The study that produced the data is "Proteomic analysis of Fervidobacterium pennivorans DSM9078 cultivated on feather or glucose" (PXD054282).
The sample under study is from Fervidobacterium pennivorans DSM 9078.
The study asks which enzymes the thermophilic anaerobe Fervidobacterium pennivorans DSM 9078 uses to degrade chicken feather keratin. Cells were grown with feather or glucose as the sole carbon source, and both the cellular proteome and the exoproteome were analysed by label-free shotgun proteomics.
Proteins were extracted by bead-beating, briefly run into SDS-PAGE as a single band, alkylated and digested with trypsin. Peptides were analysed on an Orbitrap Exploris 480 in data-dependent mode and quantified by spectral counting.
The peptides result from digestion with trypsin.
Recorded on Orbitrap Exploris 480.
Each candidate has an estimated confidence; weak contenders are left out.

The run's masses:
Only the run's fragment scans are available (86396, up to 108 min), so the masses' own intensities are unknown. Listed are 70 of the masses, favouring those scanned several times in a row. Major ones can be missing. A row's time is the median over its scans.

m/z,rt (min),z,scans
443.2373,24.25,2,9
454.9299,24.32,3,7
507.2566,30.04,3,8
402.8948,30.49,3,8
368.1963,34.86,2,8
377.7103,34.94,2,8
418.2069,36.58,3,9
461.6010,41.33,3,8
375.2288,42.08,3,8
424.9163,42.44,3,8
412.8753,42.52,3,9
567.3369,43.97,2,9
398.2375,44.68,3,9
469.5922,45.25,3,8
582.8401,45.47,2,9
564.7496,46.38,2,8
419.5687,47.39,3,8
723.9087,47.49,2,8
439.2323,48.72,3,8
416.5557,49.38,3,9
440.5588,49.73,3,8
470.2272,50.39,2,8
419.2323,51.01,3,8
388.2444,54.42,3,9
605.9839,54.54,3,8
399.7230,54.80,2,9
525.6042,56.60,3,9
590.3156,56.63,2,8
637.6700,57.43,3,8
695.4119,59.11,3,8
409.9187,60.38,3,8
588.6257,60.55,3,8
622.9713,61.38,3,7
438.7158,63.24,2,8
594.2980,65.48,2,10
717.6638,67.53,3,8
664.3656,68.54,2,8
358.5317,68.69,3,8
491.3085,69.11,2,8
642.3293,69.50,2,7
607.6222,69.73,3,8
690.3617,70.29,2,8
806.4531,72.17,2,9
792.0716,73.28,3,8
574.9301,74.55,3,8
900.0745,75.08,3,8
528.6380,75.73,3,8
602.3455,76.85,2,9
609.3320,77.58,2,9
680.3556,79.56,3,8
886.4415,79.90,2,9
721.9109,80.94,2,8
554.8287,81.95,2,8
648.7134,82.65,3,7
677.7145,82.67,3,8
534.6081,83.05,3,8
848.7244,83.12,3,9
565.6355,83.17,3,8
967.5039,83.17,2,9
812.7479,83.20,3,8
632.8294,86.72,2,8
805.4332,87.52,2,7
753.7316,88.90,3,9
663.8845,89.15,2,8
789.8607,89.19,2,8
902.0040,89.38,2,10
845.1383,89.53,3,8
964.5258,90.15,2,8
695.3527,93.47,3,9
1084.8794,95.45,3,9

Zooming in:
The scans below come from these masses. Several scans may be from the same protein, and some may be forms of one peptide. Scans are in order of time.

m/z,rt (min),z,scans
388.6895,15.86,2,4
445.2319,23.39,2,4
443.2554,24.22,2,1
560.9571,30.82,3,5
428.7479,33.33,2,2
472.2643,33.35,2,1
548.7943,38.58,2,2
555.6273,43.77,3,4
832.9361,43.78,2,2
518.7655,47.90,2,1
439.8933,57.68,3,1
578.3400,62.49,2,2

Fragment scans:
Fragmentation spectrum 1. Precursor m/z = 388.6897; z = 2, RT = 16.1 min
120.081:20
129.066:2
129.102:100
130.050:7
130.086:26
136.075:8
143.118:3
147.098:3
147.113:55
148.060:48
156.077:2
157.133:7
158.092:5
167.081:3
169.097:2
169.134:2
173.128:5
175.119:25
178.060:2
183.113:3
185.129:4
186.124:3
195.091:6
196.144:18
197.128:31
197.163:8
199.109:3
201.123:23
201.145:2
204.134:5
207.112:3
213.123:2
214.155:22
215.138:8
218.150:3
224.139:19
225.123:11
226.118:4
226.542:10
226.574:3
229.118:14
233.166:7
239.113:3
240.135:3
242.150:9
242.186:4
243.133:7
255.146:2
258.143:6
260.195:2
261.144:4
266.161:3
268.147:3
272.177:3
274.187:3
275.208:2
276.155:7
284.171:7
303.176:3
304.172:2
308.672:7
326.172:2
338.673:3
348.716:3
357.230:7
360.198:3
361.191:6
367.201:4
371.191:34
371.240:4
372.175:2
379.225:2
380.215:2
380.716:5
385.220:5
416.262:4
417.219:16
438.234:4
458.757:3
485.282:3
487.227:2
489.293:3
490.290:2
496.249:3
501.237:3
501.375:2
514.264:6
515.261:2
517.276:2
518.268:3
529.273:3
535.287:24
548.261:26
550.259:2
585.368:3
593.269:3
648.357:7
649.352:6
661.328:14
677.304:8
Best hit: VEMGGAGR - highly likely, 90%
Fragment ions: y1-NH3 at 158.092; y1 at 175.119; a2 at 201.123; b2 at 229.118; y3 at 303.176; y4 at 360.198; y5 at 417.219; y6 at 548.261; y7 at 677.304

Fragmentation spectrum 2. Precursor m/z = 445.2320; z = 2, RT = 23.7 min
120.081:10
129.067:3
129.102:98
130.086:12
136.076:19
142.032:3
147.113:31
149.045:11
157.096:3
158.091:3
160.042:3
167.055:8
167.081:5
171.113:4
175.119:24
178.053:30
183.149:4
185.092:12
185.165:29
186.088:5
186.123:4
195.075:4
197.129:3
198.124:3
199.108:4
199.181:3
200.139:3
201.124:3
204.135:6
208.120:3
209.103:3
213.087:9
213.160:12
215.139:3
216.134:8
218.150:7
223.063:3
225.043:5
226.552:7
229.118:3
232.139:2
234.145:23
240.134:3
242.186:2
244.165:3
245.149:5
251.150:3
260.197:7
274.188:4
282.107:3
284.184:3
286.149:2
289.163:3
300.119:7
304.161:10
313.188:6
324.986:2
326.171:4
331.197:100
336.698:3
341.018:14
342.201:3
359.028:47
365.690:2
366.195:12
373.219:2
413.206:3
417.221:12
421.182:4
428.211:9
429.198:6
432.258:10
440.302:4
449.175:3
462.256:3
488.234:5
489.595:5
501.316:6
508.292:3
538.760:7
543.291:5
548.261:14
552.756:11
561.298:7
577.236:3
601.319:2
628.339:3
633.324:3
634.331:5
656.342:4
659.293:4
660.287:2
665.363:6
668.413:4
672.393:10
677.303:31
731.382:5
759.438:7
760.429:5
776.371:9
Compared with scan 1, this peptide measures about 113.08 Da heavier. Shared peaks include scan 1's y1, y5, y6 and y7. Moved by the same mass: that scan's b2 to 342.201 (b3 here).
Best hit: IVEMGGAGR - almost certain, 99%
Fragment ions: y1-NH3 at 158.091; y1 at 175.119; a2 at 185.165; b2 at 213.160; y2 at 232.139; y3-NH3 at 286.149; b3 at 342.201; y5 at 417.221; y6 at 548.261; y7-H2O at 659.293; y7 at 677.303; y8 at 776.371

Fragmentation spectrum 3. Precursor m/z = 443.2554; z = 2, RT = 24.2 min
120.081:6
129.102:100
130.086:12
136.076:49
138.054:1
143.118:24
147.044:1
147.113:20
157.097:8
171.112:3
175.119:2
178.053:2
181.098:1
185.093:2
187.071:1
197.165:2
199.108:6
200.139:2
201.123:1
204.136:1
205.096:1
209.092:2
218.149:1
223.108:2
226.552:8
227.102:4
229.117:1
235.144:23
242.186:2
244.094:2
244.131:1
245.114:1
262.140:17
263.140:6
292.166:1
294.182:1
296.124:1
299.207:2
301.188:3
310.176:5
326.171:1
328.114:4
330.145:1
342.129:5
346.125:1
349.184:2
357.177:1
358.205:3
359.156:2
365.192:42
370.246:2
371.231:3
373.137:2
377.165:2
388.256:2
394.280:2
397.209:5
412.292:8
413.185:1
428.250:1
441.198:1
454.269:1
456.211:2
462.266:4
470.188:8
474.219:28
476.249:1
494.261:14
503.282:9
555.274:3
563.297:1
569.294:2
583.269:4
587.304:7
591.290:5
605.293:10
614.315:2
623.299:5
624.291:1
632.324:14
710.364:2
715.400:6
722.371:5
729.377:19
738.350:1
Best hit: GIKIPDDK - almost certain, 99%
Fragment ions: y1-H2O at 129.102; y1-NH3 at 130.086; a2 at 143.118; y1 at 147.113; b2 at 171.112; y2-H2O at 244.131; y2-NH3 at 245.114; y2 at 262.140; b3 at 299.207; IPD internal at 326.171; PDD internal at 328.114; y6^2 at 358.205; y3-H2O at 359.156; y3 at 377.165; b4-H2O at 394.280; b4 at 412.292; IPDD internal at 441.198; KIPD internal at 454.269; y4-H2O at 456.211; y4 at 474.219; y5-H2O at 569.294; y5 at 587.304; y6 at 715.400; b7-NH3 at 722.371

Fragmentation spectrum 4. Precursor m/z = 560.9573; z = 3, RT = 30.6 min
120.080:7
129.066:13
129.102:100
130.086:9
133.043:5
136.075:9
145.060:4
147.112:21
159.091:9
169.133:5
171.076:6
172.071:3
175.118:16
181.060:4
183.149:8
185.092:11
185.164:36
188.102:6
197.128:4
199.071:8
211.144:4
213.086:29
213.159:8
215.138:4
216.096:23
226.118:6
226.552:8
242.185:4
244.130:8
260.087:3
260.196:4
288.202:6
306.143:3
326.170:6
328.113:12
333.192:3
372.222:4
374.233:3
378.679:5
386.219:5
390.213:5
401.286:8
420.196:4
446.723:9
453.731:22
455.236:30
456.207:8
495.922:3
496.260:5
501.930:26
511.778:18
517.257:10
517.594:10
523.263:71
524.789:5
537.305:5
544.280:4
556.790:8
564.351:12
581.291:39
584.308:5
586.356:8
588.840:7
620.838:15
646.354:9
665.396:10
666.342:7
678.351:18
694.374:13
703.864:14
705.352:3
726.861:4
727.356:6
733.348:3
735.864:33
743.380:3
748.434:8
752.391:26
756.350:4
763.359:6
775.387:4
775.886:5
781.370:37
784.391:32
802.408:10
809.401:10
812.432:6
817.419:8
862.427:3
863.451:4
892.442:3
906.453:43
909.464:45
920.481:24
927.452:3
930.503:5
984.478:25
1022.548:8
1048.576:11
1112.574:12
Best hit: IPDDKKGDM(ox)TYILR - almost certain, 99%
Fragment ions: imm(Y) at 136.075; y1 at 175.118; a2 at 183.149; b2 at 211.144; y2 at 288.202; b3 at 326.170; PDD internal at 328.113; DKK internal at 372.222; y3 at 401.286; PDDK internal at 456.207; y13^3 at 523.263; y9-CH4SO^2 at 524.789; y9^2 at 556.790; y4 at 564.351; y10-CH4SO^2 at 588.840; y10^2 at 620.838; y11-CH4SO^2 at 646.354; y5 at 665.396; y11^2 at 678.351; y12-CH4SO^2 at 703.864; y12-H2O^2 at 726.861; y12-NH3^2 at 727.356; y12^2 at 735.864; y6-CH4SO at 748.434; y13-CH4SO^2 at 752.391; y13-H2O^2 at 775.387; y13-H2O^2+i at 775.886; y13^2 at 784.391; y6 at 812.432; y8-CH4SO at 920.481; y7 at 927.452; y8 at 984.478; y9-CH4SO at 1048.576; y9 at 1112.574

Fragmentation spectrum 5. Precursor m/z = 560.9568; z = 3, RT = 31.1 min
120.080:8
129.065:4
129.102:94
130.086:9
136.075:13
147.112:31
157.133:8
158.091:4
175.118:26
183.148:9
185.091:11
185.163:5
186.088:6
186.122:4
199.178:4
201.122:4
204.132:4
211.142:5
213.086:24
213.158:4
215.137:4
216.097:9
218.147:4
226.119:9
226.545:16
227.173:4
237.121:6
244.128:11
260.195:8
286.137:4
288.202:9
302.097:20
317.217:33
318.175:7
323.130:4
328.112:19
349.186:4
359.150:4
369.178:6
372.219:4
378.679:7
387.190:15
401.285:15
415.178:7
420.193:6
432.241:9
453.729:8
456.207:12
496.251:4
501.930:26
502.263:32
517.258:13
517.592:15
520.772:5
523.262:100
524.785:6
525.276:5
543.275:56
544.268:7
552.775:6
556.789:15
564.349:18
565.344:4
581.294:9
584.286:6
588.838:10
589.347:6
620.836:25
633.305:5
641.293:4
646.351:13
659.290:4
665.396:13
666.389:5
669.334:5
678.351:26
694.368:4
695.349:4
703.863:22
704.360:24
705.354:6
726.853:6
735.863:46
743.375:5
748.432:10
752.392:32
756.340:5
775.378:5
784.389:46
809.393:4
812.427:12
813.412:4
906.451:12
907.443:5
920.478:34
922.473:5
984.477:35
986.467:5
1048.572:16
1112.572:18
The same precursor as scan 4 and at about the same time. Shared peaks include scan 4's y8, y9, y9^2, y10^2, y11^2, y12^2, y13^2 and y13^3.
Best hit: IPDDKKGDM(ox)TYILR - almost certain, 99%
Fragment ions: imm(Y) at 136.075; y1-NH3 at 158.091; y1 at 175.118; a2 at 183.148; b2 at 211.142; y2 at 288.202; PDD internal at 328.112; y3 at 401.285; PDDK internal at 456.207; y13^3 at 523.262; y9^2 at 556.789; y4 at 564.349; y10-CH4SO^2 at 588.838; y10^2 at 620.836; y11-CH4SO^2 at 646.351; y5 at 665.396; y11^2 at 678.351; y12-CH4SO^2 at 703.863; y12-CH4SO^2+i at 704.360; y12-H2O^2 at 726.853; y12^2 at 735.863; y6-CH4SO at 748.432; y13-CH4SO^2 at 752.392; y13-H2O^2 at 775.378; y13^2 at 784.389; y6 at 812.427; y8-CH4SO at 920.478; y8 at 984.477; y9-CH4SO at 1048.572; y9 at 1112.572

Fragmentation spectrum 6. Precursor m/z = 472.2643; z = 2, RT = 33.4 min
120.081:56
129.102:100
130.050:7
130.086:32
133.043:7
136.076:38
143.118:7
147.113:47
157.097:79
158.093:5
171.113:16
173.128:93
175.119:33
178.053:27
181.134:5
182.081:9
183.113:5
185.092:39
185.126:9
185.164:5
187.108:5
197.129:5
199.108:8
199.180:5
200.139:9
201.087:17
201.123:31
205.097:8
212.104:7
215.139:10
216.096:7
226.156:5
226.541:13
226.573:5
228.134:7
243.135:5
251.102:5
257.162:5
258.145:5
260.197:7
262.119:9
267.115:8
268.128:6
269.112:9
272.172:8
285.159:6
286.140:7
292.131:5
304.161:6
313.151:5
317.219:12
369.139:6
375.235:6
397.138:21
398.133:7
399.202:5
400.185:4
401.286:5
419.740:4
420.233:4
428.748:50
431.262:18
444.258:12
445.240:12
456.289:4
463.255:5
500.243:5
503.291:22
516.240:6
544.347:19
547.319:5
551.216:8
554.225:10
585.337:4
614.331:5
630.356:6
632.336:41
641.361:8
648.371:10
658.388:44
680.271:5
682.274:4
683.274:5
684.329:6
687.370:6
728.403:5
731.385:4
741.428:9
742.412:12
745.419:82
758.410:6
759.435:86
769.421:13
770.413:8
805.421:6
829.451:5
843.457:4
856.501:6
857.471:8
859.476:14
Best hit: SPTNLNGIK - almost certain, 99%
Fragment ions: y1-H2O at 129.102; y1-NH3 at 130.086; y1 at 147.113; a2 at 157.097; b2 at 185.092; a3 at 258.145; y2 at 260.197; b3-H2O at 268.128; b3 at 286.140; PTN internal at 313.151; y3 at 317.219; NLNG internal at 399.202; b4 at 400.185; y8-H2O^2 at 419.740; y8-NH3^2 at 420.233; y8^2 at 428.748; y4 at 431.262; parent-H2O^2 at 463.255; y5 at 544.347; y6-NH3 at 641.361; y6 at 658.388; b7 at 684.329; y7-H2O at 741.428; y7-NH3 at 742.412; y7 at 759.435

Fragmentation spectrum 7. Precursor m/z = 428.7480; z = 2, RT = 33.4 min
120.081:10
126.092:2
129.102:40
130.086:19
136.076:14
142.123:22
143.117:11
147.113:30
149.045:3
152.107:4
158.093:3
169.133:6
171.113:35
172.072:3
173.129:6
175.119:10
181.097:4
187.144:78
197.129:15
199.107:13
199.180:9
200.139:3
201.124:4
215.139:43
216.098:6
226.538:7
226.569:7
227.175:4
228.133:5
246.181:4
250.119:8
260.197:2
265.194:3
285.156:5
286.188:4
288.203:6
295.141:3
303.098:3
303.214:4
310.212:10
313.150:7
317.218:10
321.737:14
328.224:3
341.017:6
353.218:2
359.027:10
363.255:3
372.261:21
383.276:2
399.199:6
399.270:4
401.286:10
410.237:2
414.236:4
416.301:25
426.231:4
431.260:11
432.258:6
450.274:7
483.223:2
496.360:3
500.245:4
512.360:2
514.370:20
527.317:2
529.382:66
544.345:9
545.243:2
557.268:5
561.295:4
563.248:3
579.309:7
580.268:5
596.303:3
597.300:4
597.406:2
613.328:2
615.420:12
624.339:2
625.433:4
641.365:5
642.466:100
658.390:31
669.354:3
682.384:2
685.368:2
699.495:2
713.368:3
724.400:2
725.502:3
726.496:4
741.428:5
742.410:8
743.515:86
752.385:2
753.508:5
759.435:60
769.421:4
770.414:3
Compared with scan 6, this peptide measures about 87.03 Da lighter. The peaks in common include scan 6's y1, y2, y3, y4, y5, y6 and y7. Moved by the same mass: that scan's b3 to 199.107 (b2 here), b4 to 313.150 (b3 here), b7 to 597.300 (b6 here).
Best hit: PTNLNGIK - almost certain, 99%
Fragment ions: y1-H2O at 129.102; y1-NH3 at 130.086; y1 at 147.113; a2 at 171.113; b2-H2O at 181.097; b2 at 199.107; y2 at 260.197; a3 at 285.156; b3-H2O at 295.141; b3 at 313.150; y3 at 317.218; NLNG internal at 399.199; y4-NH3 at 414.236; b4 at 426.231; y4 at 431.260; y5-NH3 at 527.317; y5 at 544.345; b6-NH3 at 580.268; b6 at 597.300; y6-NH3 at 641.365; y6 at 658.390; y7-H2O at 741.428; y7-NH3 at 742.410; y7 at 759.435

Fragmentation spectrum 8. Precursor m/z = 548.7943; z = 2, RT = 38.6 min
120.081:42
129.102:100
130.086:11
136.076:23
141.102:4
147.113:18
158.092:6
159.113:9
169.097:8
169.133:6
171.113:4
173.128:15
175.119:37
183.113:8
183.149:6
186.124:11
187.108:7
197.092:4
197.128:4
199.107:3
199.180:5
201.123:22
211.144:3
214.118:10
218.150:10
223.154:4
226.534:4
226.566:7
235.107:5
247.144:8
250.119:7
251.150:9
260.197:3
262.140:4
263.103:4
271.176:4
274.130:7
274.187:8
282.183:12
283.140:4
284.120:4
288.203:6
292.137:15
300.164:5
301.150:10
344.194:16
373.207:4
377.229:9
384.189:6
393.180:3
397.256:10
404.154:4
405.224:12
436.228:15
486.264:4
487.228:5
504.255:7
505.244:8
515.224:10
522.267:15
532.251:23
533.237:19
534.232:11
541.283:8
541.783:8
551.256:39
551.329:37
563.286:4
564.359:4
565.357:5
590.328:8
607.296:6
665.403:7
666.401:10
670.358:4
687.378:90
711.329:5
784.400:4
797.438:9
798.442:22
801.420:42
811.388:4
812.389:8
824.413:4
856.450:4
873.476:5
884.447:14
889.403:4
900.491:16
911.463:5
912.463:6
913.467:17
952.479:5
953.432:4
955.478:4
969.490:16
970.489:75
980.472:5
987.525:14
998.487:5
Relative to scan 5, this peptide measures about 584.27 Da lighter. Recurring here: scan 5's y1, y2 and y5.
Best hit: KGDMTYILR - highly likely, 90%
Fragment ions: imm(Y) at 136.076; y1-NH3 at 158.092; b2-NH3 at 169.097; y1 at 175.119; b2 at 186.124; y2-NH3 at 271.176; b3-H2O at 283.140; b3-NH3 at 284.120; y2 at 288.203; b3 at 301.150; a5 at 505.244; b5-H2O at 515.224; b5 at 533.237; y5 at 665.403; y7 at 911.463

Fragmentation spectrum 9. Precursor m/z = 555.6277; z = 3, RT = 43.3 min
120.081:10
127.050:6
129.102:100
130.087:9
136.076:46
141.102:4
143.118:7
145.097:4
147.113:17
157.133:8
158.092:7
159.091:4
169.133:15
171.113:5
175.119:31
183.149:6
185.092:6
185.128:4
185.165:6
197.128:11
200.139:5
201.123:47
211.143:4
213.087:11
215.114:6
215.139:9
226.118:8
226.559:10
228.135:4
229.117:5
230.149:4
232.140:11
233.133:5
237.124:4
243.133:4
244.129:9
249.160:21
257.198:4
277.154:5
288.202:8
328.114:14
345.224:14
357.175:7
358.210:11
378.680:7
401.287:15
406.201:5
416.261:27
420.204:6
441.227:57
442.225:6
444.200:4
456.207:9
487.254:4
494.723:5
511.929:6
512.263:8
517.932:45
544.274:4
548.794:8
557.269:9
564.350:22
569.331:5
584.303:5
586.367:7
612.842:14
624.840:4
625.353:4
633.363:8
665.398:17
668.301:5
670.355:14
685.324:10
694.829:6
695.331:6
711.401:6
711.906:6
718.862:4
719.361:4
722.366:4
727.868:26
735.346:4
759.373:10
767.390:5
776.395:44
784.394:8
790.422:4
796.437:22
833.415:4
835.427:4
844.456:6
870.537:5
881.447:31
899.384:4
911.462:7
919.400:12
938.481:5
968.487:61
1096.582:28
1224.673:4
Relative to scan 5, the neutral mass is about 15.99 Da lighter. Recurring here: scan 5's b2, y1, y2, y3, y4 and y5. Shifted by that mass, divided by the ion's charge: that scan's y6 to 796.437, y8 to 968.487, y9 to 1096.582, y9^2 to 548.794, y10^2 to 612.842.
Best hit: IPDDKKGDMTYILR - almost certain, 99%
Fragment ions: imm(Y) at 136.076; y1-NH3 at 158.092; y1 at 175.119; a2 at 183.149; b2 at 211.143; y2 at 288.202; PDD internal at 328.114; y3 at 401.287; PDDK internal at 456.207; DDKK internal at 487.254; y13^3 at 517.932; y9^2 at 548.794; y4 at 564.350; PDDKK internal at 584.303; y10^2 at 612.842; y5 at 665.398; y11^2 at 670.355; y12-H2O^2 at 718.862; y12-NH3^2 at 719.361; y12^2 at 727.868; y13-H2O^2 at 767.390; y13^2 at 776.395; y6 at 796.437; y7 at 911.462; y8 at 968.487; y9 at 1096.582; y10 at 1224.673

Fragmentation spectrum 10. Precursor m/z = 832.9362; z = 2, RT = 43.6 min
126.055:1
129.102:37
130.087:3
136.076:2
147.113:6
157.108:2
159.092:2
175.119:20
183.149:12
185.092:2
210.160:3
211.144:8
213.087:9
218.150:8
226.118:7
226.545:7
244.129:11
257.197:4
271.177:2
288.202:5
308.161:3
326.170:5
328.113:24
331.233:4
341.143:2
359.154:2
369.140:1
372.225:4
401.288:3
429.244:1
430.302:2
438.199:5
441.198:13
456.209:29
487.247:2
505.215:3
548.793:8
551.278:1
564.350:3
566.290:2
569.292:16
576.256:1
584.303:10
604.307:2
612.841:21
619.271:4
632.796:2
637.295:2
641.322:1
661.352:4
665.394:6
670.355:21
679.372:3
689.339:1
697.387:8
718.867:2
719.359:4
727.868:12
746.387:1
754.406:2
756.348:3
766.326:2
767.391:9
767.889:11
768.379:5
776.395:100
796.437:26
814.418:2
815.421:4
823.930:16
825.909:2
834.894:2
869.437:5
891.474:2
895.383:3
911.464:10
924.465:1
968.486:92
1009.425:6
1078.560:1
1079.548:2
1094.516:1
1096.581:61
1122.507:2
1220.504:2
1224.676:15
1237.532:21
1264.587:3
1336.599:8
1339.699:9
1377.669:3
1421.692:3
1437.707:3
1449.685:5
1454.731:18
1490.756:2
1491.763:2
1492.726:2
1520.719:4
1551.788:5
The same neutral mass as scan 9, at another charge and at about the same time. Shared peaks include that scan's y8, y9, y9^2, y10, y10^2, y11^2, y12^2 and y13^2.
Best hit: IPDDKKGDMTYILR - almost certain, 99%
Fragment ions: imm(Y) at 136.076; y1-H2O at 157.108; y1 at 175.119; a2 at 183.149; PD-CO internal at 185.092; b2 at 211.144; PD internal at 213.087; DK internal at 244.129; KK internal at 257.197; y2-NH3 at 271.177; y2 at 288.202; b3-H2O at 308.161; b3 at 326.170; PDD internal at 328.113; DDK internal at 359.154; DKK internal at 372.225; y3 at 401.288; DKKG internal at 429.244; b4 at 441.198; PDDK internal at 456.209; DDKK internal at 487.247; y9^2 at 548.793; b5-H2O at 551.278; y4 at 564.350; b5 at 569.292; PDDKK internal at 584.303; y10^2 at 612.841; b11^2 at 632.796; PDDKKG internal at 641.322; y11-H2O^2 at 661.352; y5 at 665.394; y11^2 at 670.355; b6-H2O at 679.372; b12^2 at 689.339; b6 at 697.387; y12-H2O^2 at 718.867; y12-NH3^2 at 719.359; y12^2 at 727.868; b7 at 754.406; y13-H2O^2 at 767.391; y13-H2O^2+i at 767.889; y13^2 at 776.395; y6 at 796.437; parent-H2O^2 at 823.930; b8 at 869.437; y7 at 911.464; y8 at 968.486; y9-NH3 at 1079.548; y9 at 1096.581; y10 at 1224.676; b11 at 1264.587; y11 at 1339.699; b12 at 1377.669; y12-NH3 at 1437.707; y12 at 1454.731; b13 at 1490.756; b13+i at 1491.763; y13 at 1551.788

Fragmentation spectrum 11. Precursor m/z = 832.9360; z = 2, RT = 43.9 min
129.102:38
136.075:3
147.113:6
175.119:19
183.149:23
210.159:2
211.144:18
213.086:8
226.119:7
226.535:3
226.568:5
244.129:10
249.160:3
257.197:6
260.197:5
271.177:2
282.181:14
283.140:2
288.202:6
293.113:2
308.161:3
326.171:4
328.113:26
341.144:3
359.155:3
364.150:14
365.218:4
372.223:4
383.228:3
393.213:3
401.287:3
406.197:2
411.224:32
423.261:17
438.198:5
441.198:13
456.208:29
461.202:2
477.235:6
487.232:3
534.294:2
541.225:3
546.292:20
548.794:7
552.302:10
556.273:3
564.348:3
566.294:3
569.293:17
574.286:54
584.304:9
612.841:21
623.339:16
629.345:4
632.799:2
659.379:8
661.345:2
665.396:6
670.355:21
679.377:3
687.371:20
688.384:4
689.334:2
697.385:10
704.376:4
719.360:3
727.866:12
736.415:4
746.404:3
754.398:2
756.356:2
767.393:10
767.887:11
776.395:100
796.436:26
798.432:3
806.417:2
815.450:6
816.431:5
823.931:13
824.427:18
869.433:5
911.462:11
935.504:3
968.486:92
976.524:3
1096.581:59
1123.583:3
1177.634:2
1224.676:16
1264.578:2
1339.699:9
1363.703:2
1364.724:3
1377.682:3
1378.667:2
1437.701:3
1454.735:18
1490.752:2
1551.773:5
The same precursor as scan 10 and at about the same time. Shared peaks include scan 10's y10, y10^2, y11, y11^2, y12, y12^2, y13 and y13^2.
Best hit: IPDDKKGDMTYILR - almost certain, 99%
Fragment ions: imm(Y) at 136.075; y1 at 175.119; a2 at 183.149; b2 at 211.144; PD internal at 213.086; DK internal at 244.129; KK internal at 257.197; y2-NH3 at 271.177; y2 at 288.202; b3-H2O at 308.161; b3 at 326.171; PDD internal at 328.113; DDK internal at 359.155; DKK internal at 372.223; y3 at 401.287; b4 at 441.198; PDDK internal at 456.208; y9^2 at 548.794; y4 at 564.348; b5 at 569.293; PDDKK internal at 584.304; y10^2 at 612.841; b11^2 at 632.799; y11-H2O^2 at 661.345; y5 at 665.396; y11^2 at 670.355; b6-H2O at 679.377; b12^2 at 689.334; b6 at 697.385; y12-NH3^2 at 719.360; y12^2 at 727.866; y13-H2O^2 at 767.393; y13-NH3^2 at 767.887; y13^2 at 776.395; y6 at 796.436; parent-H2O^2 at 823.931; parent-NH3^2 at 824.427; b8 at 869.433; y7 at 911.462; y8 at 968.486; y9 at 1096.581; y10 at 1224.676; b11 at 1264.578; y11 at 1339.699; b12 at 1377.682; y12-NH3 at 1437.701; y12 at 1454.735; b13 at 1490.752; y13 at 1551.773

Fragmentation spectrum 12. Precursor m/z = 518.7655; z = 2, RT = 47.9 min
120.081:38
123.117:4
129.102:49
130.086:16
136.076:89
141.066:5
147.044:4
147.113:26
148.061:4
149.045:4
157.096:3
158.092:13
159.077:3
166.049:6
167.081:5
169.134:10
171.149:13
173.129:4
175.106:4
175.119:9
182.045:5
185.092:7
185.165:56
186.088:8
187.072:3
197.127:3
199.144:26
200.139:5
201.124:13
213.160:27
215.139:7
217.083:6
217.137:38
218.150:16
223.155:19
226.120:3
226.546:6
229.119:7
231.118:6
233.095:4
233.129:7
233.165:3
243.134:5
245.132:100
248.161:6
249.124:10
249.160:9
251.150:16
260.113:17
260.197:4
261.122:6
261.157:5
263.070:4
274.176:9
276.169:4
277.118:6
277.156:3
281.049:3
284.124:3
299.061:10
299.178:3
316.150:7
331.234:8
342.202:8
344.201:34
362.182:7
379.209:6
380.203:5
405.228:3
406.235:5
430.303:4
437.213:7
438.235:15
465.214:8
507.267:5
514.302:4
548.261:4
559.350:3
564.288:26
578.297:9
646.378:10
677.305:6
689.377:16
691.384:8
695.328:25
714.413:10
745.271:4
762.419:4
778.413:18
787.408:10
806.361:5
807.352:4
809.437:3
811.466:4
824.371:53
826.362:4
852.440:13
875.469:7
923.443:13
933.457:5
Compared with scan 2, the neutral mass is about 147.07 Da heavier. Shared peaks include that scan's b2 and b3. Moved by the same mass: scan 2's y2 to 379.209 (y3 here), y5 to 564.288 (y6 here), y6 to 695.328 (y7 here), y7 to 824.371 (y8 here), y8 to 923.443 (y9 here).
Best hit: IVEMGGAGRF - almost certain, 99%
Fragment ions: imm(F) at 120.081; a2 at 185.165; GGA internal at 186.088; b2 at 213.160; b3 at 342.202; y3-NH3 at 362.182; y3 at 379.209; y5 at 507.267; y6 at 564.288; y7 at 695.328; y8-H2O at 806.361; y8-NH3 at 807.352; y8 at 824.371; y9 at 923.443

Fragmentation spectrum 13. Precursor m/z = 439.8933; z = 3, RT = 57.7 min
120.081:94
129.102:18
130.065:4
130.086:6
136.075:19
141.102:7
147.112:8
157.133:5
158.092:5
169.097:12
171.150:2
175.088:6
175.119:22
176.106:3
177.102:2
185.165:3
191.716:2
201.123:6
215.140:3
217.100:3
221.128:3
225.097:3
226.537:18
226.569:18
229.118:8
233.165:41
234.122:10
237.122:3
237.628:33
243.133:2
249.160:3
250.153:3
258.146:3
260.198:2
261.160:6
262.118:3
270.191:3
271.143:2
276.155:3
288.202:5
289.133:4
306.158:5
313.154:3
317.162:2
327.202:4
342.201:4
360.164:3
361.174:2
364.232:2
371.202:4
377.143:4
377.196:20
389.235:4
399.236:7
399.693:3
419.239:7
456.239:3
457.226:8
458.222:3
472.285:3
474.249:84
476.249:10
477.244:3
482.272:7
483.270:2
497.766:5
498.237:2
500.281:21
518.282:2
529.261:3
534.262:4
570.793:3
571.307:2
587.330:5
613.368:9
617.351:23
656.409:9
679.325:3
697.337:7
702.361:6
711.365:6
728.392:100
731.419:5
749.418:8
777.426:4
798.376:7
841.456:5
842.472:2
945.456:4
Best hit: unknown
A peptide near this m/z would explain some peaks: RLETLDIPAMR, charge 3, m/z 438.91; its peaks: y1 at 175.119; b2 at 270.191; y2 at 306.158; y3 at 377.196; b3 at 399.236; y4 at 474.249; b4 at 500.281; y5 at 587.330; b5 at 613.368; y6 at 702.361; b6 at 728.392

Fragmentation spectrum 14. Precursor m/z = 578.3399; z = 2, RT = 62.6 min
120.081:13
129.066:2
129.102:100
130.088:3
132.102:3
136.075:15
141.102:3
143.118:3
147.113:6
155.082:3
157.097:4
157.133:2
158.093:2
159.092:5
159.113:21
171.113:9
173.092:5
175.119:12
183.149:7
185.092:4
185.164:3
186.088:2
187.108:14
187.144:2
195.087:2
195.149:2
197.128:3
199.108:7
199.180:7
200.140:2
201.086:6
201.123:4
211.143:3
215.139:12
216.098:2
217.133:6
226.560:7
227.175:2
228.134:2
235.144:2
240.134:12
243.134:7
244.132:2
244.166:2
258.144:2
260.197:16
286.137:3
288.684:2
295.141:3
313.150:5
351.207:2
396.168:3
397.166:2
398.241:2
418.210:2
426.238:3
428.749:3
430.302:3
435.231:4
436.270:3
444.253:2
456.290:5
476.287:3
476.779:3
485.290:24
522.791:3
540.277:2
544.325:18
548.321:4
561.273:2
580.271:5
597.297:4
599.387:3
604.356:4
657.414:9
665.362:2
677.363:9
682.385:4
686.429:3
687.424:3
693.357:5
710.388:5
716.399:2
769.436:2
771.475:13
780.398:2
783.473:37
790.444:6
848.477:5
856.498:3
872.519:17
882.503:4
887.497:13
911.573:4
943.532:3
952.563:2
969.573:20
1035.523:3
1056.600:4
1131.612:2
Best hit: VSPTNLNGIKL - almost certain, 99%
Fragment ions: y1 at 132.102; a2 at 159.113; b2 at 187.108; y2 at 260.197; SPT internal at 286.137; PTN-H2O internal at 295.141; PTN internal at 313.150; LNGI internal at 398.241; y4 at 430.302; y9-H2O^2 at 476.287; y9-NH3^2 at 476.779; y9^2 at 485.290; PTNLN internal at 540.277; PTNLNG internal at 597.297; y7 at 771.475; y8 at 872.519; y9 at 969.573; y10 at 1056.600

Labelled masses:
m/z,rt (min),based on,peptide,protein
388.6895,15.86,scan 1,VEMGGAGR,DUF3798 domain-containing protein (H9UE05)
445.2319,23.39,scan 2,IVEMGGAGR,DUF3798 domain-containing protein (H9UE05)
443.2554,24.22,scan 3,GIKIPDDK,DUF3798 domain-containing protein (H9UE05)
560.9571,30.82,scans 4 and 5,IPDDKKGDM(ox)TYILR,DUF3798 domain-containing protein (H9UE05)
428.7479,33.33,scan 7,PTNLNGIK,DUF3798 domain-containing protein (H9UE05)
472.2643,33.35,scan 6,SPTNLNGIK,DUF3798 domain-containing protein (H9UE05)
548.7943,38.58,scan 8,KGDMTYILR,DUF3798 domain-containing protein (H9UE05)
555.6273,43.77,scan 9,IPDDKKGDMTYILR,DUF3798 domain-containing protein (H9UE05)
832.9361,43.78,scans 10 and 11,IPDDKKGDMTYILR,DUF3798 domain-containing protein (H9UE05)
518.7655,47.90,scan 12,IVEMGGAGRF,DUF3798 domain-containing protein (H9UE05)
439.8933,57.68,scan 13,no label,-
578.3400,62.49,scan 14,VSPTNLNGIKL,DUF3798 domain-containing protein (H9UE05)

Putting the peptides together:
- Scans 1, 2, 3, 4, 5, 6, 7, 8, 9, 10, 11, 12 and 14: 9 peptides of DUF3798 domain-containing protein (Ferpe_1690, H9UE05). These scans cover residues 262-278, 284-293 and 320-330 of its 371 residues.